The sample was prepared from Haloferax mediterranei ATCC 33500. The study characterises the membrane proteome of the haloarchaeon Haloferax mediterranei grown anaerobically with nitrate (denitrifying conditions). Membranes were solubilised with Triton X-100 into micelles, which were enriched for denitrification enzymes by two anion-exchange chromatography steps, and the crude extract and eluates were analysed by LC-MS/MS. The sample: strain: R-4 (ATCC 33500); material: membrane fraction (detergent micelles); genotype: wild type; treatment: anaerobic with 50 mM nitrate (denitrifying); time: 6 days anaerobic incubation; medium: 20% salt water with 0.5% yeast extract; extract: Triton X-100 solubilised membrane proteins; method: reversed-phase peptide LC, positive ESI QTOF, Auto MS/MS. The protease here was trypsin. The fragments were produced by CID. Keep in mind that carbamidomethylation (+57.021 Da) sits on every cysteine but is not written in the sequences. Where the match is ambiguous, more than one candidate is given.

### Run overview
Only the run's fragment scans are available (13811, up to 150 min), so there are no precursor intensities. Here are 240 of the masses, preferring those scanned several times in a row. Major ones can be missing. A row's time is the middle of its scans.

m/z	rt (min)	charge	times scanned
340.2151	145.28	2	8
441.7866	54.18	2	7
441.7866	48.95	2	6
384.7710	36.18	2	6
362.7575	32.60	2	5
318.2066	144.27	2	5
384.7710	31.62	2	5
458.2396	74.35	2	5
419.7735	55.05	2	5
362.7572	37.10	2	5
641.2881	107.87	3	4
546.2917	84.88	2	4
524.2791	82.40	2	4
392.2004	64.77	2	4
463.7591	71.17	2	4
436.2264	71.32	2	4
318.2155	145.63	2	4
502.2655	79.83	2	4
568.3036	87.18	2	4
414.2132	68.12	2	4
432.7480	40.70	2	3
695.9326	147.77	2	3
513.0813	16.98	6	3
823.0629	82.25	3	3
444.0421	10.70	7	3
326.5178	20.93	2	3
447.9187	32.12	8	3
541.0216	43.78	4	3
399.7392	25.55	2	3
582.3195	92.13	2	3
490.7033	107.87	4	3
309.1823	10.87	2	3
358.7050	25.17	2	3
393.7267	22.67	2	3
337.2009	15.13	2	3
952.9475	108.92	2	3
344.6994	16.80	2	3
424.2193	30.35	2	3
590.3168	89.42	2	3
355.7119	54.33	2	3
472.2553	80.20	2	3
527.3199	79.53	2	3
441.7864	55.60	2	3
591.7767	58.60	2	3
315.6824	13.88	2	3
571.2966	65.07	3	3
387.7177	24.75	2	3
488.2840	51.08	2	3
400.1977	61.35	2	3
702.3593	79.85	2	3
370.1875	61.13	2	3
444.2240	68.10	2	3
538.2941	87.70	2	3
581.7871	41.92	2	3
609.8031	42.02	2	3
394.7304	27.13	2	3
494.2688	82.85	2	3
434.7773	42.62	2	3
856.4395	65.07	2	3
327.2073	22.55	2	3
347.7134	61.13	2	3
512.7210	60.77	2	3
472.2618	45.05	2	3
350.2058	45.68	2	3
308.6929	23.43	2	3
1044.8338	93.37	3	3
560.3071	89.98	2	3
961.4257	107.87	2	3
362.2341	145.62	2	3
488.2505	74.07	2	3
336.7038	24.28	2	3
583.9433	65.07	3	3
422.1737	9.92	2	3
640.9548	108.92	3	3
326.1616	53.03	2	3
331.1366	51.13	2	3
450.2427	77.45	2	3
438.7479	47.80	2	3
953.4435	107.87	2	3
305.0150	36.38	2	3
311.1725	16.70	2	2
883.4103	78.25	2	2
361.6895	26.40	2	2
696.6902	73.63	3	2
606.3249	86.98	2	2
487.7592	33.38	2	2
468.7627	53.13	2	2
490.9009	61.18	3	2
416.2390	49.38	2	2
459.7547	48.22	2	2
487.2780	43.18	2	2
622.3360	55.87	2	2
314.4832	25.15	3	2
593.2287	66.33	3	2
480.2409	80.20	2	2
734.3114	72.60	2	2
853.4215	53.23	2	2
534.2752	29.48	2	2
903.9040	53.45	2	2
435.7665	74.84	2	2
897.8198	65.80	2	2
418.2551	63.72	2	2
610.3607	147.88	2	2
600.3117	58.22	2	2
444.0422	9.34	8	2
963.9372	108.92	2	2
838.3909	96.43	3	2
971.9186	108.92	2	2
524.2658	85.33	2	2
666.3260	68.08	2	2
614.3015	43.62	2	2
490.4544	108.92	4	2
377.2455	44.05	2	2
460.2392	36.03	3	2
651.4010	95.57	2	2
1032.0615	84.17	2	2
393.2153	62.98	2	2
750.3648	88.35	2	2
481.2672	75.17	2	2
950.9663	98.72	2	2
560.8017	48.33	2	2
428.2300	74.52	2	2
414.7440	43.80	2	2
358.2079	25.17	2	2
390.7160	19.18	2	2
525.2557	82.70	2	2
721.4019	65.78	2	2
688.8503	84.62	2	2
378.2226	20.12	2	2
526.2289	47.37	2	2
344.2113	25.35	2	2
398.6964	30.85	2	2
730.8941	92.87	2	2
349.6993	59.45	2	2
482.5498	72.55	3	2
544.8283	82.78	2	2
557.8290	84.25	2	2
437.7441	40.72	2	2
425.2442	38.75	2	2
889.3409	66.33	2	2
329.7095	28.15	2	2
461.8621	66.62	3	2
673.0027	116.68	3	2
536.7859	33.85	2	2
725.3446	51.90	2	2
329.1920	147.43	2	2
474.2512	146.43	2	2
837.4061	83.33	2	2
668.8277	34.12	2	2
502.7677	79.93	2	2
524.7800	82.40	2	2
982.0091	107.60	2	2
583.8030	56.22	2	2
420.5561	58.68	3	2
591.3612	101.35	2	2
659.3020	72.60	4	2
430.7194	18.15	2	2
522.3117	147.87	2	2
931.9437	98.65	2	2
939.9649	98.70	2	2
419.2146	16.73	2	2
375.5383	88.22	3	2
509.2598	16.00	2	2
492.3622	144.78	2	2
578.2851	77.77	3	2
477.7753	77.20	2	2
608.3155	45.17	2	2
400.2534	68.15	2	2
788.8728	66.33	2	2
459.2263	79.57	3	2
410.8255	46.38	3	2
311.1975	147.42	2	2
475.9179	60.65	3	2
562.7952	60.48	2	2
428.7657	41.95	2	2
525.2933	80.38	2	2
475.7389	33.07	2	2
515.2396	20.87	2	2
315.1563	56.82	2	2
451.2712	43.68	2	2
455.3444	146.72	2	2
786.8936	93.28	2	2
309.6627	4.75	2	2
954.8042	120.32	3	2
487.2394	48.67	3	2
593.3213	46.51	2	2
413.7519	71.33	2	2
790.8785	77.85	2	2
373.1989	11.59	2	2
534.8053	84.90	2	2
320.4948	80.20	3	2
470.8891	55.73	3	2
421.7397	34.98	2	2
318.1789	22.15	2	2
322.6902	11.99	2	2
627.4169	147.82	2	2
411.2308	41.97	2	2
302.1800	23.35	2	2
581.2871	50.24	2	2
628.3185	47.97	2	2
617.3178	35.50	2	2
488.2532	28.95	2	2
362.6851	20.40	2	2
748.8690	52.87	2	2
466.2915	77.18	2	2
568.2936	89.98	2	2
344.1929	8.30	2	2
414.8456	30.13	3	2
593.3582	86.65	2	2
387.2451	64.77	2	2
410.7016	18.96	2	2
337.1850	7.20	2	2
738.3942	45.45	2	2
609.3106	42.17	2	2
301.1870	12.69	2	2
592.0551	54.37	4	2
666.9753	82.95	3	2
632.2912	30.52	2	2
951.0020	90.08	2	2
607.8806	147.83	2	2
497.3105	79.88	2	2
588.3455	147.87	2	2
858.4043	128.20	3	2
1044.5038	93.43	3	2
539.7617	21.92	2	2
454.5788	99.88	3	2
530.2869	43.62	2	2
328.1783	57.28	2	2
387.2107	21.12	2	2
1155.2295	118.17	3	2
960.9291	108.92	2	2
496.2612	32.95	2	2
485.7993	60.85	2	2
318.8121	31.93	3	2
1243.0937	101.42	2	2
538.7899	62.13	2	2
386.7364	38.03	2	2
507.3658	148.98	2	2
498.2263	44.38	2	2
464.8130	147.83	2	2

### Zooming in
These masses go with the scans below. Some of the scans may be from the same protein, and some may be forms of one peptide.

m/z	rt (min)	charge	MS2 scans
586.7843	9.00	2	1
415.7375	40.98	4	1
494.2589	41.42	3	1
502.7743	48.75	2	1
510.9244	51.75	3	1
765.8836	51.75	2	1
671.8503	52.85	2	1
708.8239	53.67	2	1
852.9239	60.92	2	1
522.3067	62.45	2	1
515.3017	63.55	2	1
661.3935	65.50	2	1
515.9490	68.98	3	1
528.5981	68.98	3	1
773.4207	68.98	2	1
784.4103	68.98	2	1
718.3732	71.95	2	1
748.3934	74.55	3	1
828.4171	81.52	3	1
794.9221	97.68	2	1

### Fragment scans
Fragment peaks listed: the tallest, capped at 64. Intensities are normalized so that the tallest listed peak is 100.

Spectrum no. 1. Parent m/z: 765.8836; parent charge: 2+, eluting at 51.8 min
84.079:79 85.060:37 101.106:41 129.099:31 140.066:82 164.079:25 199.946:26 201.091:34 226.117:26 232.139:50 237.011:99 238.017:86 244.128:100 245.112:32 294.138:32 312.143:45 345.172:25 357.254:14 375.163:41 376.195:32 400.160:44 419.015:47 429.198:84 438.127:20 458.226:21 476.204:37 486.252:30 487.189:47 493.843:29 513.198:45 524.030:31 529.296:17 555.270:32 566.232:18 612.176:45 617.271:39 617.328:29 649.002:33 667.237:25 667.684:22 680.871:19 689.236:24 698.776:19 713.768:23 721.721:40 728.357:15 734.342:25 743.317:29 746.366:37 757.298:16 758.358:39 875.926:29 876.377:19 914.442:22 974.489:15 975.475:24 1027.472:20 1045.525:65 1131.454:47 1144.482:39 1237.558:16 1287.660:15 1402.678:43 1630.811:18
Suggested sequence: KDELAVEELEAER
Confidence: confident
Protein: Membrane protease subunit, stomatin/prohibitin (hflC, I3R0Y1)
Fragment ions:
84.079 79 unassigned
85.060 37 unassigned
101.106 41 a1
129.099 31 unassigned
140.066 82 unassigned
164.079 25 unassigned
199.946 26 unassigned
201.091 34 unassigned
226.117 26 b2-18
232.139 50 unassigned
237.011 99 unassigned
238.017 86 unassigned
244.128 100 b2
245.112 32 unassigned
294.138 32 unassigned
312.143 45 unassigned
345.172 25 a3
357.254 14 unassigned
375.163 41 unassigned
376.195 32 unassigned
400.160 44 unassigned
419.015 47 unassigned
429.198 84 y7-18^2
438.127 20 unassigned
458.226 21 unassigned
476.204 37 unassigned
486.252 30 b4
487.189 47 unassigned
493.843 29 unassigned
513.198 45 unassigned
524.030 31 unassigned
529.296 17 unassigned
555.270 32 unassigned
566.232 18 unassigned
612.176 45 unassigned
617.271 39 unassigned
617.328 29 y5
649.002 33 unassigned
667.237 25 unassigned
667.684 22 unassigned
680.871 19 unassigned
689.236 24 unassigned
698.776 19 unassigned
713.768 23 unassigned
721.721 40 unassigned
728.357 15 y6-18
734.342 25 unassigned
743.317 29 unassigned
746.366 37 y6
757.298 16 unassigned
758.358 39 unassigned
875.926 29 unassigned
876.377 19 unassigned
914.442 22 b8
974.489 15 y8
975.475 24 unassigned
1027.472 20 unassigned
1045.525 65 y9
1131.454 47 unassigned
1144.482 39 unassigned
1237.558 16 unassigned
1287.660 15 y11
1402.678 43 y12
1630.811 18 unassigned

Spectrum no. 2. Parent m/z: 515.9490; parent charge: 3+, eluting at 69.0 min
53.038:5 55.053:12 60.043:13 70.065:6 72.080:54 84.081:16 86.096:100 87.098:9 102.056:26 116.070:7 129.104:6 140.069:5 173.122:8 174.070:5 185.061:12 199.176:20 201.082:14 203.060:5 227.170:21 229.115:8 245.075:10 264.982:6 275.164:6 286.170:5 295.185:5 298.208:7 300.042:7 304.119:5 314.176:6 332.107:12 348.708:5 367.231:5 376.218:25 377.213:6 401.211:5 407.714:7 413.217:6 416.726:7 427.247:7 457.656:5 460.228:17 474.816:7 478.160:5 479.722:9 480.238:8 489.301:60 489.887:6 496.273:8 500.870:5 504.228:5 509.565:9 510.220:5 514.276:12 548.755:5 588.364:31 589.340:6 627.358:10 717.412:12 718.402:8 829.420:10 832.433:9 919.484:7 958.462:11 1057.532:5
Suggested sequence: ILAESLSDEVLTQK
Confidence: confident
Protein: Membrane protease subunit, stomatin/prohibitin (hflC, I3R0Y1)
Fragment ions:
53.038 5 unassigned
55.053 12 unassigned
60.043 13 Imm-S
70.065 6 unassigned
72.080 54 Imm-V
84.081 16 Imm-K-17
86.096 100 Imm-L/I
87.098 9 Imm-L/I isotope
102.056 26 unassigned
116.070 7 unassigned
129.104 6 unassigned
140.069 5 unassigned
173.122 8 unassigned
174.070 5 unassigned
185.061 12 unassigned
199.176 20 a2
201.082 14 unassigned
203.060 5 unassigned
227.170 21 b2
229.115 8 int EV
245.075 10 int DE
264.982 6 unassigned
275.164 6 y2
286.170 5 y5-17^2
295.185 5 unassigned
298.208 7 b3
300.042 7 unassigned
304.119 5 unassigned
314.176 6 unassigned
332.107 12 int SDE
348.708 5 unassigned
367.231 5 unassigned
376.218 25 y3
377.213 6 unassigned
401.211 5 unassigned
407.714 7 y7-18^2
413.217 6 unassigned
416.726 7 y7^2
427.247 7 b4
457.656 5 unassigned
460.228 17 y8^2
474.816 7 unassigned
478.160 5 unassigned
479.722 9 unassigned
480.238 8 unassigned
489.301 60 y4
489.887 6 unassigned
496.273 8 b5-18
500.870 5 unassigned
504.228 5 unassigned
509.565 9 unassigned
510.220 5 unassigned
514.276 12 b5
548.755 5 unassigned
588.364 31 y5
589.340 6 unassigned
627.358 10 b6
717.412 12 y6
718.402 8 unassigned
829.420 10 b8
832.433 9 y7
919.484 7 y8
958.462 11 b9
1057.532 5 b10

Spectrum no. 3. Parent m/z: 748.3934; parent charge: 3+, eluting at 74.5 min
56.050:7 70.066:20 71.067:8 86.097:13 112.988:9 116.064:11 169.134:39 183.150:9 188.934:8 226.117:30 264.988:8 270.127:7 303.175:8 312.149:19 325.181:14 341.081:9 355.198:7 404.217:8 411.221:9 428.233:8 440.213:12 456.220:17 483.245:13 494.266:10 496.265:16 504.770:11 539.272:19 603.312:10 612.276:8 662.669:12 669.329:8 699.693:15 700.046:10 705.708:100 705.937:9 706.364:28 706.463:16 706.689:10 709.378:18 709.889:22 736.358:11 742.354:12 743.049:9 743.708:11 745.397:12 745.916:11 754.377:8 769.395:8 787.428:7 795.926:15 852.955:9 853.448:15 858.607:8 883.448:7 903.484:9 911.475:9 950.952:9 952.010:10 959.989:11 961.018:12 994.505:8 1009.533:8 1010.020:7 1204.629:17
Suggested sequence: GAPVDVNTATLPIGDLPHATQR
Confidence: confident
Protein: Sialidase-1 (HFX_2800, I3R8B4)
Fragment ions:
56.050 7 unassigned
70.066 20 Imm-P
71.067 8 unassigned
86.097 13 Imm-L/I
112.988 9 unassigned
116.064 11 unassigned
169.134 39 unassigned
183.150 9 unassigned
188.934 8 unassigned
226.117 30 b3
264.988 8 unassigned
270.127 7 unassigned
303.175 8 y2
312.149 19 unassigned
325.181 14 b4
341.081 9 unassigned
355.198 7 unassigned
404.217 8 y3
411.221 9 int PVDV
428.233 8 unassigned
440.213 12 b5
456.220 17 unassigned
483.245 13 unassigned
494.266 10 unassigned
496.265 16 unassigned
504.770 11 unassigned
539.272 19 b6
603.312 10 unassigned
612.276 8 unassigned
662.669 12 unassigned
669.329 8 unassigned
699.693 15 unassigned
700.046 10 unassigned
705.708 100 y20^3
705.937 9 unassigned
706.364 28 unassigned
706.463 16 unassigned
706.689 10 unassigned
709.378 18 y6
709.889 22 y13^2
736.358 11 b8-18
742.354 12 unassigned
743.049 9 unassigned
743.708 11 unassigned
745.397 12 y14^2
745.916 11 unassigned
754.377 8 b8
769.395 8 unassigned
787.428 7 y15-17^2
795.926 15 y15^2
852.955 9 y16^2
853.448 15 unassigned
858.607 8 unassigned
883.448 7 unassigned
903.484 9 unassigned
911.475 9 b19-18^2
950.952 9 unassigned
952.010 10 unassigned
959.989 11 y18^2
961.018 12 unassigned
994.505 8 y9
1009.533 8 y19^2
1010.020 7 unassigned
1204.629 17 y11

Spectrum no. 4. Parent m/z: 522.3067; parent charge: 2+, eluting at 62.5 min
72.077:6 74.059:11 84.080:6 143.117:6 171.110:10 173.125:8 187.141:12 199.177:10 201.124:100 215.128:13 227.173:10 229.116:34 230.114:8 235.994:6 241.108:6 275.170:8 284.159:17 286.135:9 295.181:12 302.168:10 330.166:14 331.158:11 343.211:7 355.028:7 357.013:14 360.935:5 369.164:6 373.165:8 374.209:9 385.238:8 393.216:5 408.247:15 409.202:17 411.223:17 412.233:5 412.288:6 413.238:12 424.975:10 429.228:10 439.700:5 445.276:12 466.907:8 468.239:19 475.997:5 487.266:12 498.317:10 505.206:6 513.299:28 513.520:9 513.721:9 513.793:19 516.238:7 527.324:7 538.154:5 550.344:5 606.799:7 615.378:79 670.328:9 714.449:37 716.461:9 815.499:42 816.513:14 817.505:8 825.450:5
Suggested sequence: DLTVGIGLGAK
Confidence: confident
Protein: Uncharacterized protein (HFX_4034, I3R919)
Fragment ions:
72.077 6 unassigned
74.059 11 Imm-T
84.080 6 Imm-K-17
143.117 6 int GI-28
171.110 10 int GI
173.125 8 unassigned
187.141 12 unassigned
199.177 10 unassigned
201.124 100 a2
215.128 13 unassigned
227.173 10 unassigned
229.116 34 b2
230.114 8 unassigned
235.994 6 unassigned
241.108 6 unassigned
275.170 8 y3
284.159 17 unassigned
286.135 9 unassigned
295.181 12 unassigned
302.168 10 a3
330.166 14 b3
331.158 11 unassigned
343.211 7 unassigned
355.028 7 unassigned
357.013 14 unassigned
360.935 5 unassigned
369.164 6 unassigned
373.165 8 unassigned
374.209 9 unassigned
385.238 8 unassigned
393.216 5 unassigned
408.247 15 y9^2
409.202 17 unassigned
411.223 17 b4-18
412.233 5 unassigned
412.288 6 unassigned
413.238 12 unassigned
424.975 10 unassigned
429.228 10 b4
439.700 5 unassigned
445.276 12 y5
466.907 8 unassigned
468.239 19 b5-18
475.997 5 unassigned
487.266 12 unassigned
498.317 10 unassigned
505.206 6 unassigned
513.299 28 parent-18^2
513.520 9 unassigned
513.721 9 unassigned
513.793 19 parent-17^2
516.238 7 unassigned
527.324 7 unassigned
538.154 5 unassigned
550.344 5 unassigned
606.799 7 unassigned
615.378 79 y7
670.328 9 unassigned
714.449 37 y8
716.461 9 unassigned
815.499 42 y9
816.513 14 unassigned
817.505 8 unassigned
825.450 5 unassigned

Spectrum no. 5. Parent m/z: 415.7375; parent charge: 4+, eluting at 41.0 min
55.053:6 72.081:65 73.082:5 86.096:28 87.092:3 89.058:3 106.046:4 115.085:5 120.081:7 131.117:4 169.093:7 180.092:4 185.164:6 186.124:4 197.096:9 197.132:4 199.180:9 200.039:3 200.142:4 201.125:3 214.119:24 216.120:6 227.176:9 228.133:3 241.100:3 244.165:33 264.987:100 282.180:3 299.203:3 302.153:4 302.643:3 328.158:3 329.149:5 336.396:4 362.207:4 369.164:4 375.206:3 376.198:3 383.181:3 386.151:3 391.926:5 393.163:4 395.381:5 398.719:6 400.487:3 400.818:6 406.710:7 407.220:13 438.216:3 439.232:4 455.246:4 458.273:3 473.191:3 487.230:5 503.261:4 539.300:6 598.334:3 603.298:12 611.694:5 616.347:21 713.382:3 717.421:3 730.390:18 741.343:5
Suggested sequence: unidentified

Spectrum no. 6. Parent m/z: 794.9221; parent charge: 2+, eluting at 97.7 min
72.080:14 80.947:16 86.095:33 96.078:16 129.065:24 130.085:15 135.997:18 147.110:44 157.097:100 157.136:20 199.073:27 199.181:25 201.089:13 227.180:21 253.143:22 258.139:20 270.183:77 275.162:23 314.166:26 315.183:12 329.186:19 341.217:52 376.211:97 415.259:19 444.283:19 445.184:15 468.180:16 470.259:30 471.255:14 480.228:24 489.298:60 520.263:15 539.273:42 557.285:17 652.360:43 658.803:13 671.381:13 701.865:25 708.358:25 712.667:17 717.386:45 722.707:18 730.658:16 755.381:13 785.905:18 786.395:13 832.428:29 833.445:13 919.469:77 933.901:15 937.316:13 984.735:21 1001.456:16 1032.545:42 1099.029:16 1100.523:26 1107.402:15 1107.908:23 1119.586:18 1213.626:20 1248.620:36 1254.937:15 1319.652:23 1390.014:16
Compared with scan 2, the neutral mass is about 43.00 Da heavier. Recurring here: scan 2's y4, y7 and y8. Moved by the same mass: scan 2's b3 to 341.217, b4 to 470.259, b5 to 557.285.
Suggested sequence: (+43.01)-ILAESLSDEVLTQK
Confidence: fairly confident
Protein: Membrane protease subunit, stomatin/prohibitin (hflC, I3R0Y1)
Fragment ions:
72.080 14 Imm-V
80.947 16 unassigned
86.095 33 Imm-L/I
96.078 16 unassigned
129.065 24 unassigned
130.085 15 y1-17
135.997 18 unassigned
147.110 44 unassigned
157.097 100 b1
157.136 20 unassigned
199.073 27 unassigned
199.181 25 unassigned
201.089 13 unassigned
227.180 21 unassigned
253.143 22 unassigned
258.139 20 unassigned
270.183 77 b2
275.162 23 unassigned
314.166 26 unassigned
315.183 12 unassigned
329.186 19 unassigned
341.217 52 b3
376.211 97 unassigned
415.259 19 unassigned
444.283 19 unassigned
445.184 15 unassigned
468.180 16 unassigned
470.259 30 b4
471.255 14 unassigned
480.228 24 unassigned
489.298 60 y4
520.263 15 unassigned
539.273 42 b5-18
557.285 17 b5
652.360 43 b6-18
658.803 13 unassigned
671.381 13 unassigned
701.865 25 unassigned
708.358 25 y13-17^2
712.667 17 unassigned
717.386 45 unassigned
722.707 18 unassigned
730.658 16 unassigned
755.381 13 unassigned
785.905 18 parent-18^2
786.395 13 unassigned
832.428 29 y7
833.445 13 unassigned
919.469 77 y8
933.901 15 unassigned
937.316 13 unassigned
984.735 21 unassigned
1001.456 16 unassigned
1032.545 42 y9
1099.029 16 unassigned
1100.523 26 unassigned
1107.402 15 unassigned
1107.908 23 unassigned
1119.586 18 y10
1213.626 20 b11
1248.620 36 y11
1254.937 15 unassigned
1319.652 23 y12
1390.014 16 unassigned

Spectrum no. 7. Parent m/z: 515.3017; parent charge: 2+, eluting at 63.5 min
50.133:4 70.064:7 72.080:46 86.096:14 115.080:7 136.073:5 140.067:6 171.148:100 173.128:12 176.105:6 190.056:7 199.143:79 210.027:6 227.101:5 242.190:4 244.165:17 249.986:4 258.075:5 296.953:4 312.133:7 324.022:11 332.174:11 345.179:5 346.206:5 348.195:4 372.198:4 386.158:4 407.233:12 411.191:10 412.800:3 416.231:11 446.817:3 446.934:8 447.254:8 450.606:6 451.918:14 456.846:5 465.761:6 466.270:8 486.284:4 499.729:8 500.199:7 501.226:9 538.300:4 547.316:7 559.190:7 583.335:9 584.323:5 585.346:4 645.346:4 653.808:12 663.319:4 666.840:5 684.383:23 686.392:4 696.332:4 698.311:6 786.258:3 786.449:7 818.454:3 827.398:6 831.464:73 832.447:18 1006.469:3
Suggested sequence: VVFTPELPK
Confidence: confident
Protein: Acetate--CoA ligase (acs, I3R2Y1)
Fragment ions:
50.133 4 unassigned
70.064 7 Imm-P
72.080 46 Imm-V
86.096 14 Imm-L/I
115.080 7 unassigned
136.073 5 unassigned
140.067 6 unassigned
171.148 100 a2
173.128 12 unassigned
176.105 6 unassigned
190.056 7 unassigned
199.143 79 b2
210.027 6 unassigned
227.101 5 int PE
242.190 4 unassigned
244.165 17 y2
249.986 4 unassigned
258.075 5 unassigned
296.953 4 unassigned
312.133 7 unassigned
324.022 11 unassigned
332.174 11 unassigned
345.179 5 unassigned
346.206 5 b3
348.195 4 unassigned
372.198 4 unassigned
386.158 4 unassigned
407.233 12 y7-18^2
411.191 10 unassigned
412.800 3 unassigned
416.231 11 y7^2
446.817 3 unassigned
446.934 8 unassigned
447.254 8 b4
450.606 6 unassigned
451.918 14 unassigned
456.846 5 unassigned
465.761 6 y8^2
466.270 8 unassigned
486.284 4 y4
499.729 8 unassigned
500.199 7 unassigned
501.226 9 unassigned
538.300 4 unassigned
547.316 7 unassigned
559.190 7 unassigned
583.335 9 y5
584.323 5 unassigned
585.346 4 unassigned
645.346 4 unassigned
653.808 12 unassigned
663.319 4 unassigned
666.840 5 unassigned
684.383 23 y6
686.392 4 unassigned
696.332 4 unassigned
698.311 6 unassigned
786.258 3 unassigned
786.449 7 b7
818.454 3 unassigned
827.398 6 unassigned
831.464 73 y7
832.447 18 unassigned
1006.469 3 unassigned

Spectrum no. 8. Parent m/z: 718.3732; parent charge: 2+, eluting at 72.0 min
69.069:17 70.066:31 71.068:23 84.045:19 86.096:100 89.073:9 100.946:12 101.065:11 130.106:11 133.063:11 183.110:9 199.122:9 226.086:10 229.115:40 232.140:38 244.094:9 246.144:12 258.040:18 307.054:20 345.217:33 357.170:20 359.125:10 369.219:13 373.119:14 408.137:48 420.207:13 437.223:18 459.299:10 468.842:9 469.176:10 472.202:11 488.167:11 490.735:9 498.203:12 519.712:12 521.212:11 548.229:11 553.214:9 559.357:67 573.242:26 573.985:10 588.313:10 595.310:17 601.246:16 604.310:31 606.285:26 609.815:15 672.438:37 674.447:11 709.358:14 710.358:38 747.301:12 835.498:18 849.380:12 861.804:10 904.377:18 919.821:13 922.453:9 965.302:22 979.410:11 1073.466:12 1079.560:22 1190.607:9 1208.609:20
Suggested sequence: IDQDEYITILGR
Confidence: confident
Protein: Acetate--CoA ligase (acs, I3R2Y1)
Fragment ions:
69.069 17 unassigned
70.066 31 unassigned
71.068 23 unassigned
84.045 19 Imm-E-18
86.096 100 Imm-L/I
89.073 9 unassigned
100.946 12 unassigned
101.065 11 unassigned
130.106 11 unassigned
133.063 11 unassigned
183.110 9 unassigned
199.122 9 unassigned
226.086 10 unassigned
229.115 40 b2
232.140 38 y2
244.094 9 unassigned
246.144 12 unassigned
258.040 18 unassigned
307.054 20 unassigned
345.217 33 unassigned
357.170 20 unassigned
359.125 10 unassigned
369.219 13 unassigned
373.119 14 unassigned
408.137 48 int DEY
420.207 13 unassigned
437.223 18 unassigned
459.299 10 unassigned
468.842 9 unassigned
469.176 10 unassigned
472.202 11 b4
488.167 11 unassigned
490.735 9 unassigned
498.203 12 unassigned
519.712 12 unassigned
521.212 11 unassigned
548.229 11 unassigned
553.214 9 unassigned
559.357 67 y5
573.242 26 unassigned
573.985 10 unassigned
588.313 10 unassigned
595.310 17 y10-18^2
601.246 16 b5
604.310 31 y10^2
606.285 26 unassigned
609.815 15 unassigned
672.438 37 y6
674.447 11 unassigned
709.358 14 parent-18^2
710.358 38 unassigned
747.301 12 unassigned
835.498 18 y7
849.380 12 unassigned
861.804 10 unassigned
904.377 18 unassigned
919.821 13 unassigned
922.453 9 unassigned
965.302 22 unassigned
979.410 11 unassigned
1073.466 12 unassigned
1079.560 22 y9
1190.607 9 y10-17
1208.609 20 unassigned

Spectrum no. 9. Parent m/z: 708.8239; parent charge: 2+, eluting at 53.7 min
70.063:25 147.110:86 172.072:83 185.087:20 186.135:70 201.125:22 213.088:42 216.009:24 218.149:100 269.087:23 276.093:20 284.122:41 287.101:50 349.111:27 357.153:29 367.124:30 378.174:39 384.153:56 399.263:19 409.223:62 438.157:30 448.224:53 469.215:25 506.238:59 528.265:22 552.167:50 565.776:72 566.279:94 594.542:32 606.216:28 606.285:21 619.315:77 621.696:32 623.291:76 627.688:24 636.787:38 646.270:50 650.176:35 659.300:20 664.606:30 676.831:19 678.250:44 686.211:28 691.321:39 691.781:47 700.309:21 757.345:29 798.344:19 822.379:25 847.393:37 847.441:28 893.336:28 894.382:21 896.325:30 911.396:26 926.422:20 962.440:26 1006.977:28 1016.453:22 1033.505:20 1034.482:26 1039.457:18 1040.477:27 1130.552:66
Suggested sequence: GNDPADDILQCAK
Confidence: confident
Protein: Stress response protein (uspA, I3R7M7)
Fragment ions:
70.063 25 Imm-P
147.110 86 y1
172.072 83 b2
185.087 20 unassigned
186.135 70 unassigned
201.125 22 y2-17
213.088 42 int DP
216.009 24 unassigned
218.149 100 y2
269.087 23 b3-18
276.093 20 unassigned
284.122 41 int DPA
287.101 50 b3
349.111 27 unassigned
357.153 29 unassigned
367.124 30 b4-17
378.174 39 y3
384.153 56 b4
399.263 19 unassigned
409.223 62 unassigned
438.157 30 b5-17
448.224 53 unassigned
469.215 25 unassigned
506.238 59 y4
528.265 22 unassigned
552.167 50 unassigned
565.776 72 y10^2
566.279 94 y10^2 isotope
594.542 32 unassigned
606.216 28 unassigned
606.285 21 unassigned
619.315 77 y5
621.696 32 unassigned
623.291 76 y11^2
627.688 24 unassigned
636.787 38 unassigned
646.270 50 unassigned
650.176 35 unassigned
659.300 20 unassigned
664.606 30 unassigned
676.831 19 unassigned
678.250 44 unassigned
686.211 28 unassigned
691.321 39 unassigned
691.781 47 unassigned
700.309 21 parent-17^2
757.345 29 unassigned
798.344 19 unassigned
822.379 25 unassigned
847.393 37 unassigned
847.441 28 y7
893.336 28 unassigned
894.382 21 b9-17
896.325 30 unassigned
911.396 26 b9
926.422 20 unassigned
962.440 26 unassigned
1006.977 28 unassigned
1016.453 22 y9-17
1033.505 20 y9
1034.482 26 unassigned
1039.457 18 b10
1040.477 27 unassigned
1130.552 66 y10

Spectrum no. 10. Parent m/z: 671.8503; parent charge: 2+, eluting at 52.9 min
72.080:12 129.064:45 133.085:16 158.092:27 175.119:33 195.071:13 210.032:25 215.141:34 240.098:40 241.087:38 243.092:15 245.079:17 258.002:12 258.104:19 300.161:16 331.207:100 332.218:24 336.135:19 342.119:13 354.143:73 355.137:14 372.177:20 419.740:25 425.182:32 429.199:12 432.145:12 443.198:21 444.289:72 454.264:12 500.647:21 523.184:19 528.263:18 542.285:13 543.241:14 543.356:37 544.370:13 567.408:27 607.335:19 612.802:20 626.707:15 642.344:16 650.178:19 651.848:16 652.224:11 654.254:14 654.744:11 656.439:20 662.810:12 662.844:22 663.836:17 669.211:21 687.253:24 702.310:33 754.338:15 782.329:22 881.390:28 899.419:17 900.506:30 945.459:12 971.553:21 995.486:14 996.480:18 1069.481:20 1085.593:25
Suggested sequence: EQNADEIVIGVR
Confidence: confident
Protein: Stress response protein (uspA, I3R7M7)
Fragment ions:
72.080 12 Imm-V
129.064 45 unassigned
133.085 16 unassigned
158.092 27 y1-17
175.119 33 y1
195.071 13 unassigned
210.032 25 unassigned
215.141 34 unassigned
240.098 40 b2-18
241.087 38 unassigned
243.092 15 unassigned
245.079 17 unassigned
258.002 12 unassigned
258.104 19 b2
300.161 16 unassigned
331.207 100 y3
332.218 24 unassigned
336.135 19 unassigned
342.119 13 unassigned
354.143 73 b3-18
355.137 14 unassigned
372.177 20 unassigned
419.740 25 unassigned
425.182 32 b4-18
429.199 12 int ADEI
432.145 12 unassigned
443.198 21 unassigned
444.289 72 y4
454.264 12 unassigned
500.647 21 unassigned
523.184 19 unassigned
528.263 18 unassigned
542.285 13 unassigned
543.241 14 unassigned
543.356 37 y5
544.370 13 unassigned
567.408 27 unassigned
607.335 19 y11^2
612.802 20 unassigned
626.707 15 unassigned
642.344 16 unassigned
650.178 19 unassigned
651.848 16 unassigned
652.224 11 unassigned
654.254 14 unassigned
654.744 11 unassigned
656.439 20 y6
662.810 12 unassigned
662.844 22 parent-18^2
663.836 17 unassigned
669.211 21 unassigned
687.253 24 b6
702.310 33 unassigned
754.338 15 unassigned
782.329 22 b7-18
881.390 28 b8-18
899.419 17 b8
900.506 30 y8
945.459 12 unassigned
971.553 21 y9
995.486 14 b9-17
996.480 18 unassigned
1069.481 20 unassigned
1085.593 25 y10

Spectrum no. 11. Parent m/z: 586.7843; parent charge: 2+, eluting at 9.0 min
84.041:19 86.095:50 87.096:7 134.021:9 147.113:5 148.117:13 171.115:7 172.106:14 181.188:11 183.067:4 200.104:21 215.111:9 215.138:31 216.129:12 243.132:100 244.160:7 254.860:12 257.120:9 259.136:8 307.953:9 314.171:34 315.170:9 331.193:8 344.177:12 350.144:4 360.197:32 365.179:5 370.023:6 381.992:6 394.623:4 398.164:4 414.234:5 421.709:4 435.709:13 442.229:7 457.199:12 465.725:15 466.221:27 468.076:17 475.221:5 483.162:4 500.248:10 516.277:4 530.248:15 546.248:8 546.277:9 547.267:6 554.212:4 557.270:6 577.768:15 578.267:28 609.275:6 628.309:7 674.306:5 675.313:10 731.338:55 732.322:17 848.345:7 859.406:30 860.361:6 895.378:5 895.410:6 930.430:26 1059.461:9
Suggested sequence: IEAQGQADANR
Confidence: confident
Protein: Membrane protease subunit, stomatin/prohibitin (hflC, I3R0Y1)
Fragment ions:
84.041 19 unassigned
86.095 50 Imm-L/I
87.096 7 unassigned
134.021 9 unassigned
147.113 5 unassigned
148.117 13 unassigned
171.115 7 unassigned
172.106 14 unassigned
181.188 11 unassigned
183.067 4 unassigned
200.104 21 unassigned
215.111 9 unassigned
215.138 31 a2
216.129 12 unassigned
243.132 100 b2
244.160 7 unassigned
254.860 12 unassigned
257.120 9 unassigned
259.136 8 unassigned
307.953 9 unassigned
314.171 34 b3
315.170 9 unassigned
331.193 8 unassigned
344.177 12 unassigned
350.144 4 unassigned
360.197 32 y3
365.179 5 unassigned
370.023 6 unassigned
381.992 6 unassigned
394.623 4 unassigned
398.164 4 unassigned
414.234 5 a4
421.709 4 unassigned
435.709 13 unassigned
442.229 7 b4
457.199 12 y9-17^2
465.725 15 y9^2
466.221 27 unassigned
468.076 17 unassigned
475.221 5 y4
483.162 4 unassigned
500.248 10 unassigned
516.277 4 unassigned
530.248 15 y10^2
546.248 8 unassigned
546.277 9 unassigned
547.267 6 unassigned
554.212 4 unassigned
557.270 6 unassigned
577.768 15 parent-18^2
578.267 28 parent-17^2
609.275 6 unassigned
628.309 7 unassigned
674.306 5 y6
675.313 10 unassigned
731.338 55 y7
732.322 17 unassigned
848.345 7 unassigned
859.406 30 y8
860.361 6 unassigned
895.378 5 unassigned
895.410 6 unassigned
930.430 26 y9
1059.461 9 y10

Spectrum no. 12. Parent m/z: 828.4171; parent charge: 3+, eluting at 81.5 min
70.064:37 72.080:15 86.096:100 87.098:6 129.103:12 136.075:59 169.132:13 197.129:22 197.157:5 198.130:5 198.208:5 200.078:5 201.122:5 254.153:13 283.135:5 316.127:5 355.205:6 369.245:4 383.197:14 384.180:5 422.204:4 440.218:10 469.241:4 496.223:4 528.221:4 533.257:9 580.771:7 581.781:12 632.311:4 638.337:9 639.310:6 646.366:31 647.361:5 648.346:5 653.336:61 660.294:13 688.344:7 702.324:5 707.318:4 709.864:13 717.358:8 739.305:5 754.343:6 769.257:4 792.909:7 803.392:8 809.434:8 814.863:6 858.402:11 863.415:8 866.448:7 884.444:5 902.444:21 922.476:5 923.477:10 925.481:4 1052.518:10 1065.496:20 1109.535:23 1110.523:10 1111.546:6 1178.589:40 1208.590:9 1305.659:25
Suggested sequence: KLDETDTVYIPVGEGGYPQFVR
Confidence: confident
Protein: Membrane protease subunit, stomatin/prohibitin (hflC, I3R0Y1)
Fragment ions:
70.064 37 Imm-P
72.080 15 Imm-V
86.096 100 Imm-L/I
87.098 6 Imm-L/I isotope
129.103 12 unassigned
136.075 59 Imm-Y
169.132 13 int PV-28
197.129 22 int PV
197.157 5 unassigned
198.130 5 int PV isotope
198.208 5 unassigned
200.078 5 unassigned
201.122 5 int TV
254.153 13 unassigned
283.135 5 unassigned
316.127 5 unassigned
355.205 6 unassigned
369.245 4 unassigned
383.197 14 unassigned
384.180 5 unassigned
422.204 4 unassigned
440.218 10 unassigned
469.241 4 unassigned
496.223 4 unassigned
528.221 4 unassigned
533.257 9 b9^2
580.771 7 unassigned
581.781 12 unassigned
632.311 4 unassigned
638.337 9 b11^2
639.310 6 unassigned
646.366 31 y5
647.361 5 unassigned
648.346 5 unassigned
653.336 61 y12^2
660.294 13 unassigned
688.344 7 unassigned
702.324 5 b6
707.318 4 unassigned
709.864 13 y13^2
717.358 8 unassigned
739.305 5 unassigned
754.343 6 unassigned
769.257 4 unassigned
792.909 7 unassigned
803.392 8 b7
809.434 8 y6
814.863 6 unassigned
858.402 11 unassigned
863.415 8 unassigned
866.448 7 y7
884.444 5 b8-18
902.444 21 b8
922.476 5 unassigned
923.477 10 y8
925.481 4 unassigned
1052.518 10 y9
1065.496 20 b9
1109.535 23 y10
1110.523 10 unassigned
1111.546 6 unassigned
1178.589 40 b10
1208.590 9 y11
1305.659 25 y12

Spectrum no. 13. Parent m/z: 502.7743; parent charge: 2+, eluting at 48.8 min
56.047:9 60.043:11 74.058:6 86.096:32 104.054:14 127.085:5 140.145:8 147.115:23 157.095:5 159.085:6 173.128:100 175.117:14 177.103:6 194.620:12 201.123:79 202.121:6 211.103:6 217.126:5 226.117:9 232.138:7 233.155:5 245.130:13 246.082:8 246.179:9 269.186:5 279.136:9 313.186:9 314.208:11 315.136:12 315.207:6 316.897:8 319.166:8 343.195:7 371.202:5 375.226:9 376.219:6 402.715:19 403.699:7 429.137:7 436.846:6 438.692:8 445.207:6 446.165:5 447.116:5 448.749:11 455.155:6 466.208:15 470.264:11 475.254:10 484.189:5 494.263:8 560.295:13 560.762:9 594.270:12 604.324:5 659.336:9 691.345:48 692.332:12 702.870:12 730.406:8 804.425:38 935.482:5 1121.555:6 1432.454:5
Suggested sequence: SLLMNAEVK
Confidence: confident
Protein: Sialidase-1 (HFX_2800, I3R8B4)
Fragment ions:
56.047 9 unassigned
60.043 11 unassigned
74.058 6 unassigned
86.096 32 Imm-L/I
104.054 14 Imm-M
127.085 5 unassigned
140.145 8 unassigned
147.115 23 y1
157.095 5 unassigned
159.085 6 unassigned
173.128 100 a2
175.117 14 unassigned
177.103 6 unassigned
194.620 12 unassigned
201.123 79 b2
202.121 6 unassigned
211.103 6 unassigned
217.126 5 unassigned
226.117 9 unassigned
232.138 7 unassigned
233.155 5 unassigned
245.130 13 int LM
246.082 8 unassigned
246.179 9 y2
269.186 5 unassigned
279.136 9 unassigned
313.186 9 unassigned
314.208 11 b3
315.136 12 unassigned
315.207 6 unassigned
316.897 8 unassigned
319.166 8 unassigned
343.195 7 unassigned
371.202 5 unassigned
375.226 9 y3
376.219 6 unassigned
402.715 19 y7^2
403.699 7 unassigned
429.137 7 unassigned
436.846 6 unassigned
438.692 8 unassigned
445.207 6 unassigned
446.165 5 unassigned
447.116 5 unassigned
448.749 11 unassigned
455.155 6 unassigned
466.208 15 unassigned
470.264 11 unassigned
475.254 10 unassigned
484.189 5 unassigned
494.263 8 parent-17^2
560.295 13 y5
560.762 9 unassigned
594.270 12 unassigned
604.324 5 unassigned
659.336 9 unassigned
691.345 48 y6
692.332 12 unassigned
702.870 12 unassigned
730.406 8 unassigned
804.425 38 y7
935.482 5 unassigned
1121.555 6 unassigned
1432.454 5 unassigned

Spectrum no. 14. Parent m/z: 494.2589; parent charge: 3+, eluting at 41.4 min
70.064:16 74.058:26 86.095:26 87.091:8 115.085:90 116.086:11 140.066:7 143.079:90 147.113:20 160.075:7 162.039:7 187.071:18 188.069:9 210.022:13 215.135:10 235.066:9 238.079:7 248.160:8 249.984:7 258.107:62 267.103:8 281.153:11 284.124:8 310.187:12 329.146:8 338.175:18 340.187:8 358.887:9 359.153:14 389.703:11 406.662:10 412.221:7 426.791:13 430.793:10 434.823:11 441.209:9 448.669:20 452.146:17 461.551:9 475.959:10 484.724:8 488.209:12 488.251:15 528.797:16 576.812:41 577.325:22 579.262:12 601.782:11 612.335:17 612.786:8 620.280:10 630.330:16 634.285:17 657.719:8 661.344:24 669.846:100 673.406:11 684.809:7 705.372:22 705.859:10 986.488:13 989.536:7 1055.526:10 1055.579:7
Suggested sequence: AADAPIEHSIEVTK
Confidence: confident
Protein: Lipoprotein (HFX_6205, I3RAR8)
Fragment ions:
70.064 16 Imm-P
74.058 26 unassigned
86.095 26 Imm-L/I
87.091 8 unassigned
115.085 90 a2
116.086 11 unassigned
140.066 7 unassigned
143.079 90 b2
147.113 20 y1
160.075 7 unassigned
162.039 7 unassigned
187.071 18 int AD
188.069 9 unassigned
210.022 13 unassigned
215.135 10 unassigned
235.066 9 unassigned
238.079 7 unassigned
248.160 8 y2
249.984 7 unassigned
258.107 62 b3
267.103 8 unassigned
281.153 11 unassigned
284.124 8 int DAP
310.187 12 unassigned
329.146 8 b4
338.175 18 unassigned
340.187 8 int PIE
358.887 9 unassigned
359.153 14 unassigned
389.703 11 unassigned
406.662 10 unassigned
412.221 7 unassigned
426.791 13 unassigned
430.793 10 unassigned
434.823 11 unassigned
441.209 9 unassigned
448.669 20 unassigned
452.146 17 unassigned
461.551 9 unassigned
475.959 10 unassigned
484.724 8 unassigned
488.209 12 unassigned
488.251 15 parent-18^3
528.797 16 unassigned
576.812 41 y10^2
577.325 22 unassigned
579.262 12 unassigned
601.782 11 unassigned
612.335 17 y11^2
612.786 8 unassigned
620.280 10 unassigned
630.330 16 unassigned
634.285 17 unassigned
657.719 8 unassigned
661.344 24 y12-17^2
669.846 100 y12^2
673.406 11 unassigned
684.809 7 unassigned
705.372 22 y13^2
705.859 10 unassigned
986.488 13 unassigned
989.536 7 unassigned
1055.526 10 unassigned
1055.579 7 y9

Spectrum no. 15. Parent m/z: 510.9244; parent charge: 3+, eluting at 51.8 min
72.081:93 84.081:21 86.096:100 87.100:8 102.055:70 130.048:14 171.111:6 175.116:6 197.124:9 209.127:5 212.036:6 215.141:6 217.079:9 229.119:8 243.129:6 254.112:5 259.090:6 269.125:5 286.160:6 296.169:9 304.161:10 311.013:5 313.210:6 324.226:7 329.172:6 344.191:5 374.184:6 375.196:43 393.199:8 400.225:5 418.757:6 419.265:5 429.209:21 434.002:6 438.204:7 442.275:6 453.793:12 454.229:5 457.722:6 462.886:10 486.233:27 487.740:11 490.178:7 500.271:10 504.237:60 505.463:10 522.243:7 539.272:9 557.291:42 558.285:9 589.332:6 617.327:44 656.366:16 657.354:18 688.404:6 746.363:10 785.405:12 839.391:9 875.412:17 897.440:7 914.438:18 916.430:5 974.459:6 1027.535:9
Same neutral mass as scan 1, in a different charge state and at about the same time. Shared peaks include scan 1's b8, y5 and y6.
Suggested sequence: KDELAVEELEAER
Confidence: confident
Protein: Membrane protease subunit, stomatin/prohibitin (hflC, I3R0Y1)
Fragment ions:
72.081 93 Imm-V
84.081 21 Imm-K-17
86.096 100 Imm-L/I
87.100 8 Imm-L/I isotope
102.055 70 Imm-E
130.048 14 unassigned
171.111 6 int AV
175.116 6 y1
197.124 9 unassigned
209.127 5 unassigned
212.036 6 unassigned
215.141 6 unassigned
217.079 9 unassigned
229.119 8 unassigned
243.129 6 unassigned
254.112 5 unassigned
259.090 6 int EE
269.125 5 unassigned
286.160 6 unassigned
296.169 9 unassigned
304.161 10 y2
311.013 5 unassigned
313.210 6 unassigned
324.226 7 unassigned
329.172 6 unassigned
344.191 5 unassigned
374.184 6 unassigned
375.196 43 y3
393.199 8 b7^2
400.225 5 unassigned
418.757 6 unassigned
419.265 5 unassigned
429.209 21 y7-18^2
434.002 6 unassigned
438.204 7 y7^2
442.275 6 unassigned
453.793 12 unassigned
454.229 5 unassigned
457.722 6 b8^2
462.886 10 unassigned
486.233 27 y4-18
487.740 11 y8^2
490.178 7 unassigned
500.271 10 unassigned
504.237 60 y4
505.463 10 unassigned
522.243 7 unassigned
539.272 9 b5-18
557.291 42 b5
558.285 9 unassigned
589.332 6 unassigned
617.327 44 y5
656.366 16 b6
657.354 18 unassigned
688.404 6 unassigned
746.363 10 y6
785.405 12 b7
839.391 9 unassigned
875.412 17 y7
897.440 7 unassigned
914.438 18 b8
916.430 5 unassigned
974.459 6 y8
1027.535 9 b9

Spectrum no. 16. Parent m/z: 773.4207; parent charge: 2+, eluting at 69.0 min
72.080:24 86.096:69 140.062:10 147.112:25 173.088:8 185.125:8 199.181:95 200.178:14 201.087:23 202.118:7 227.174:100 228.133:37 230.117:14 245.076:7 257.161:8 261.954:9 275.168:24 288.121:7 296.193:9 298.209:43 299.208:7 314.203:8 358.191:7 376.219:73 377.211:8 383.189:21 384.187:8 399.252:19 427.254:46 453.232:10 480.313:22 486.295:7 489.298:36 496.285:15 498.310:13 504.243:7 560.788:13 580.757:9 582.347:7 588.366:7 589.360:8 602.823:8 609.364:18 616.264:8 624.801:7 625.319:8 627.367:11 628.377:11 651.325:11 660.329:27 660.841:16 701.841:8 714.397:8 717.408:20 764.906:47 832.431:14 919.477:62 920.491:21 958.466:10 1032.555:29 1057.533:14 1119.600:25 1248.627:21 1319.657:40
Same neutral mass as scan 2, in a different charge state and at about the same time. Recurring here: that scan's b10, y2, y3, y4, y5, y6, y7 and y8.
Suggested sequence: ILAESLSDEVLTQK
Confidence: confident
Protein: Membrane protease subunit, stomatin/prohibitin (hflC, I3R0Y1)
Fragment ions:
72.080 24 Imm-V
86.096 69 Imm-L/I
140.062 10 unassigned
147.112 25 y1
173.088 8 unassigned
185.125 8 unassigned
199.181 95 a2
200.178 14 unassigned
201.087 23 int AE
202.118 7 unassigned
227.174 100 b2
228.133 37 unassigned
230.117 14 unassigned
245.076 7 int DE
257.161 8 y2-18
261.954 9 unassigned
275.168 24 y2
288.121 7 unassigned
296.193 9 int VLT-18
298.209 43 b3
299.208 7 unassigned
314.203 8 int VLT
358.191 7 unassigned
376.219 73 y3
377.211 8 unassigned
383.189 21 unassigned
384.187 8 unassigned
399.252 19 unassigned
427.254 46 b4
453.232 10 unassigned
480.313 22 unassigned
486.295 7 unassigned
489.298 36 y4
496.285 15 unassigned
498.310 13 unassigned
504.243 7 unassigned
560.788 13 unassigned
580.757 9 unassigned
582.347 7 unassigned
588.366 7 y5
589.360 8 unassigned
602.823 8 unassigned
609.364 18 b6-18
616.264 8 unassigned
624.801 7 unassigned
625.319 8 unassigned
627.367 11 b6
628.377 11 unassigned
651.325 11 y12-18^2
660.329 27 y12^2
660.841 16 unassigned
701.841 8 unassigned
714.397 8 b7
717.408 20 y6
764.906 47 parent-17^2
832.431 14 y7
919.477 62 y8
920.491 21 unassigned
958.466 10 b9
1032.555 29 y9
1057.533 14 b10
1119.600 25 y10
1248.627 21 y11
1319.657 40 y12

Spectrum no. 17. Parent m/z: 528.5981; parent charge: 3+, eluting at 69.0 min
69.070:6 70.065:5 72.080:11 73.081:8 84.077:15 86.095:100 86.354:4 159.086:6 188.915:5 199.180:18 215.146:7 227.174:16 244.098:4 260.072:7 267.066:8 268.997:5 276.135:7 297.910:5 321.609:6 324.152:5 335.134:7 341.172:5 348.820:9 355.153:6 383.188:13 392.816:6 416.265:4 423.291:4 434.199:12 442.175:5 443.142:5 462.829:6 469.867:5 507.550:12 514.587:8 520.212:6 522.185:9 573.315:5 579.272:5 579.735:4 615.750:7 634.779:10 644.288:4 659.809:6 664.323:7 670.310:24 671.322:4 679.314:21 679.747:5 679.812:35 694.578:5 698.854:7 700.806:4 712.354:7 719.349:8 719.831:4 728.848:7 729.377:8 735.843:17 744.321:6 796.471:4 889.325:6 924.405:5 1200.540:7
Suggested sequence: unassigned

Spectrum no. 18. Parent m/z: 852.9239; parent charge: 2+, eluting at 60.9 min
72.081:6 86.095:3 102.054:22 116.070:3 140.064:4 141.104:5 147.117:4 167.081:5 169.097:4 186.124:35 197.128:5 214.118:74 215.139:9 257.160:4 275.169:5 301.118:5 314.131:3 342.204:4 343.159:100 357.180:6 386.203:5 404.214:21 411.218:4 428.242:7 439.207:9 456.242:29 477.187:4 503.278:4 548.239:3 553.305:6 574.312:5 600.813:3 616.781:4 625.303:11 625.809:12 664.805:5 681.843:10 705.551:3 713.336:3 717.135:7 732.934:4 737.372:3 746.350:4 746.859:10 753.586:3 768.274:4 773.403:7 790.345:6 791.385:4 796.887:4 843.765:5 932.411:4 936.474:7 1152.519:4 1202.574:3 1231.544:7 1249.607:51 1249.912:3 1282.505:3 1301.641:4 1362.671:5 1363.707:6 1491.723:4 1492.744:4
Suggested sequence: NVELPSEYAQAVEQK
Confidence: confident
Protein: Membrane protease subunit, stomatin/prohibitin (hflC, I3R0Y1)
Fragment ions:
72.081 6 Imm-V
86.095 3 Imm-L/I
102.054 22 Imm-E
116.070 3 unassigned
140.064 4 unassigned
141.104 5 unassigned
147.117 4 unassigned
167.081 5 unassigned
169.097 4 unassigned
186.124 35 a2
197.128 5 unassigned
214.118 74 b2
215.139 9 unassigned
257.160 4 y2-18
275.169 5 y2
301.118 5 unassigned
314.131 3 int PSE
342.204 4 unassigned
343.159 100 b3
357.180 6 unassigned
386.203 5 y3-18
404.214 21 y3
411.218 4 unassigned
428.242 7 unassigned
439.207 9 unassigned
456.242 29 b4
477.187 4 unassigned
503.278 4 y4
548.239 3 unassigned
553.305 6 b5
574.312 5 y5
600.813 3 unassigned
616.781 4 y11-17^2
625.303 11 y11^2
625.809 12 y11^2 isotope
664.805 5 unassigned
681.843 10 y12^2
705.551 3 unassigned
713.336 3 unassigned
717.135 7 unassigned
732.934 4 unassigned
737.372 3 y13-18^2
746.350 4 unassigned
746.859 10 unassigned
753.586 3 unassigned
768.274 4 unassigned
773.403 7 y7
790.345 6 unassigned
791.385 4 unassigned
796.887 4 unassigned
843.765 5 unassigned
932.411 4 unassigned
936.474 7 y8
1152.519 4 unassigned
1202.574 3 b11
1231.544 7 unassigned
1249.607 51 y11
1249.912 3 unassigned
1282.505 3 unassigned
1301.641 4 b12
1362.671 5 y12
1363.707 6 unassigned
1491.723 4 y13
1492.744 4 unassigned

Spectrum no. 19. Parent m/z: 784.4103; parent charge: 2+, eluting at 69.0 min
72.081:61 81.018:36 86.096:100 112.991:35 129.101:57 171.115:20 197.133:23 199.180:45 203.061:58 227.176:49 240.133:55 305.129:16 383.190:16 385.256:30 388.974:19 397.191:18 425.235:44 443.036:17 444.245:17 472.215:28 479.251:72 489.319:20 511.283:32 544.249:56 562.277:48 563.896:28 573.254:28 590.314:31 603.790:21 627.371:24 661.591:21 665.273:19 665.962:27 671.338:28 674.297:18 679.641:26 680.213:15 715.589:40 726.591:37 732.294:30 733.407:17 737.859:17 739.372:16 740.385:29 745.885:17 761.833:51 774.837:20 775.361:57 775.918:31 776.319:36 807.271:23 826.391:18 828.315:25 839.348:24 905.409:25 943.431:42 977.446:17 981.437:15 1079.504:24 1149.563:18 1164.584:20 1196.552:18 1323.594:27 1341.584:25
Suggested sequence: unidentified

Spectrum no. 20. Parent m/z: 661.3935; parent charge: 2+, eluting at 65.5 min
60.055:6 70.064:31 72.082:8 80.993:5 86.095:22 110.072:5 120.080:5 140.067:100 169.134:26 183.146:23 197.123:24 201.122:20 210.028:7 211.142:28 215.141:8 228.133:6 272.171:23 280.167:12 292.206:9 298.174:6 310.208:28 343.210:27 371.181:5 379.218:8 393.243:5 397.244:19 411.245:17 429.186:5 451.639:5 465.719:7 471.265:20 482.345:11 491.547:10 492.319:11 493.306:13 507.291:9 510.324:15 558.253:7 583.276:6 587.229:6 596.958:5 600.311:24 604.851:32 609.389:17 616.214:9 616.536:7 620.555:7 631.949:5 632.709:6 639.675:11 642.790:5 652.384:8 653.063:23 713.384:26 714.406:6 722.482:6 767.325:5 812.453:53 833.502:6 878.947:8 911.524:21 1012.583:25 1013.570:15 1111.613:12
Suggested sequence: IPVTVVIEQAPR
Confidence: confident
Protein: Sialidase-1 (HFX_2800, I3R8B4)
Fragment ions:
60.055 6 unassigned
70.064 31 Imm-P
72.082 8 Imm-V
80.993 5 unassigned
86.095 22 Imm-L/I
110.072 5 unassigned
120.080 5 unassigned
140.067 100 unassigned
169.134 26 unassigned
183.146 23 a2
197.123 24 unassigned
201.122 20 int VT
210.028 7 unassigned
211.142 28 b2
215.141 8 unassigned
228.133 6 unassigned
272.171 23 y2
280.167 12 unassigned
292.206 9 b3-18
298.174 6 int PVT
310.208 28 b3
343.210 27 y3
371.181 5 unassigned
379.218 8 unassigned
393.243 5 b4-18
397.244 19 int PVTV
411.245 17 unassigned
429.186 5 unassigned
451.639 5 unassigned
465.719 7 unassigned
471.265 20 y4
482.345 11 unassigned
491.547 10 unassigned
492.319 11 b5-18
493.306 13 unassigned
507.291 9 unassigned
510.324 15 b5
558.253 7 unassigned
583.276 6 y5-17
587.229 6 unassigned
596.958 5 unassigned
600.311 24 y5
604.851 32 y11^2
609.389 17 b6
616.214 9 unassigned
616.536 7 unassigned
620.555 7 unassigned
631.949 5 unassigned
632.709 6 unassigned
639.675 11 unassigned
642.790 5 unassigned
652.384 8 parent-18^2
653.063 23 unassigned
713.384 26 y6
714.406 6 unassigned
722.482 6 b7
767.325 5 unassigned
812.453 53 y7
833.502 6 b8-18
878.947 8 unassigned
911.524 21 y8
1012.583 25 y9
1013.570 15 unassigned
1111.613 12 unassigned

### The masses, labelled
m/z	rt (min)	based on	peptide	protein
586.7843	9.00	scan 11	IEAQGQADANR	hflC
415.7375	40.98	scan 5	unassigned	-
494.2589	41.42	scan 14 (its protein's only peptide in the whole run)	AADAPIEHSIEVTK	Lipoprotein (I3RAR8) (rests on one peptide)
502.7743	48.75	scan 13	SLLMNAEVK	Sialidase-1 (I3R8B4)
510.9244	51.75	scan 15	KDELAVEELEAER	hflC
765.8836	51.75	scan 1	KDELAVEELEAER	hflC
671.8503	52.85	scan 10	EQNADEIVIGVR	uspA
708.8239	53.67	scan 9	GNDPADDILQCAK	uspA
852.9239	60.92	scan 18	NVELPSEYAQAVEQK	hflC
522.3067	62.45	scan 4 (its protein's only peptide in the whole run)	DLTVGIGLGAK	Uncharacterized protein (I3R919) (rests on one peptide)
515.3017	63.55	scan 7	VVFTPELPK	acs
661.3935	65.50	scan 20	IPVTVVIEQAPR	Sialidase-1 (I3R8B4)
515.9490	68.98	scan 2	ILAESLSDEVLTQK	hflC
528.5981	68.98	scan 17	unassigned	-
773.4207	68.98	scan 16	ILAESLSDEVLTQK	hflC
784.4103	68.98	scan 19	unassigned	-
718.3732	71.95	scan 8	IDQDEYITILGR	acs
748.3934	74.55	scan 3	GAPVDVNTATLPIGDLPHATQR	Sialidase-1 (I3R8B4)
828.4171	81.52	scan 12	KLDETDTVYIPVGEGGYPQFVR	hflC
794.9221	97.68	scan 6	(+43.01)-ILAESLSDEVLTQK	hflC

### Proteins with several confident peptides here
- Scans 1, 2, 6, 11, 12, 15, 16 and 18: 5 peptides of Membrane protease subunit, stomatin/prohibitin (hflC, I3R0Y1). These scans cover residues 201-215, 226-238, 241-265 and 269-290 of its 332 residues.
- Scans 3, 13 and 20: 3 peptides of Sialidase-1 (HFX_2800, I3R8B4). These scans cover residues 99-120, 167-178 and 391-399 of its 541 residues.
- Scans 7 and 8: 2 peptides of Acetate--CoA ligase (acs, I3R2Y1). These scans cover residues 520-531 and 612-620 of its 662 residues.
- Scans 9 and 10: 2 peptides of Stress response protein (uspA, I3R7M7). These scans cover residues 76-100 of its 134 residues.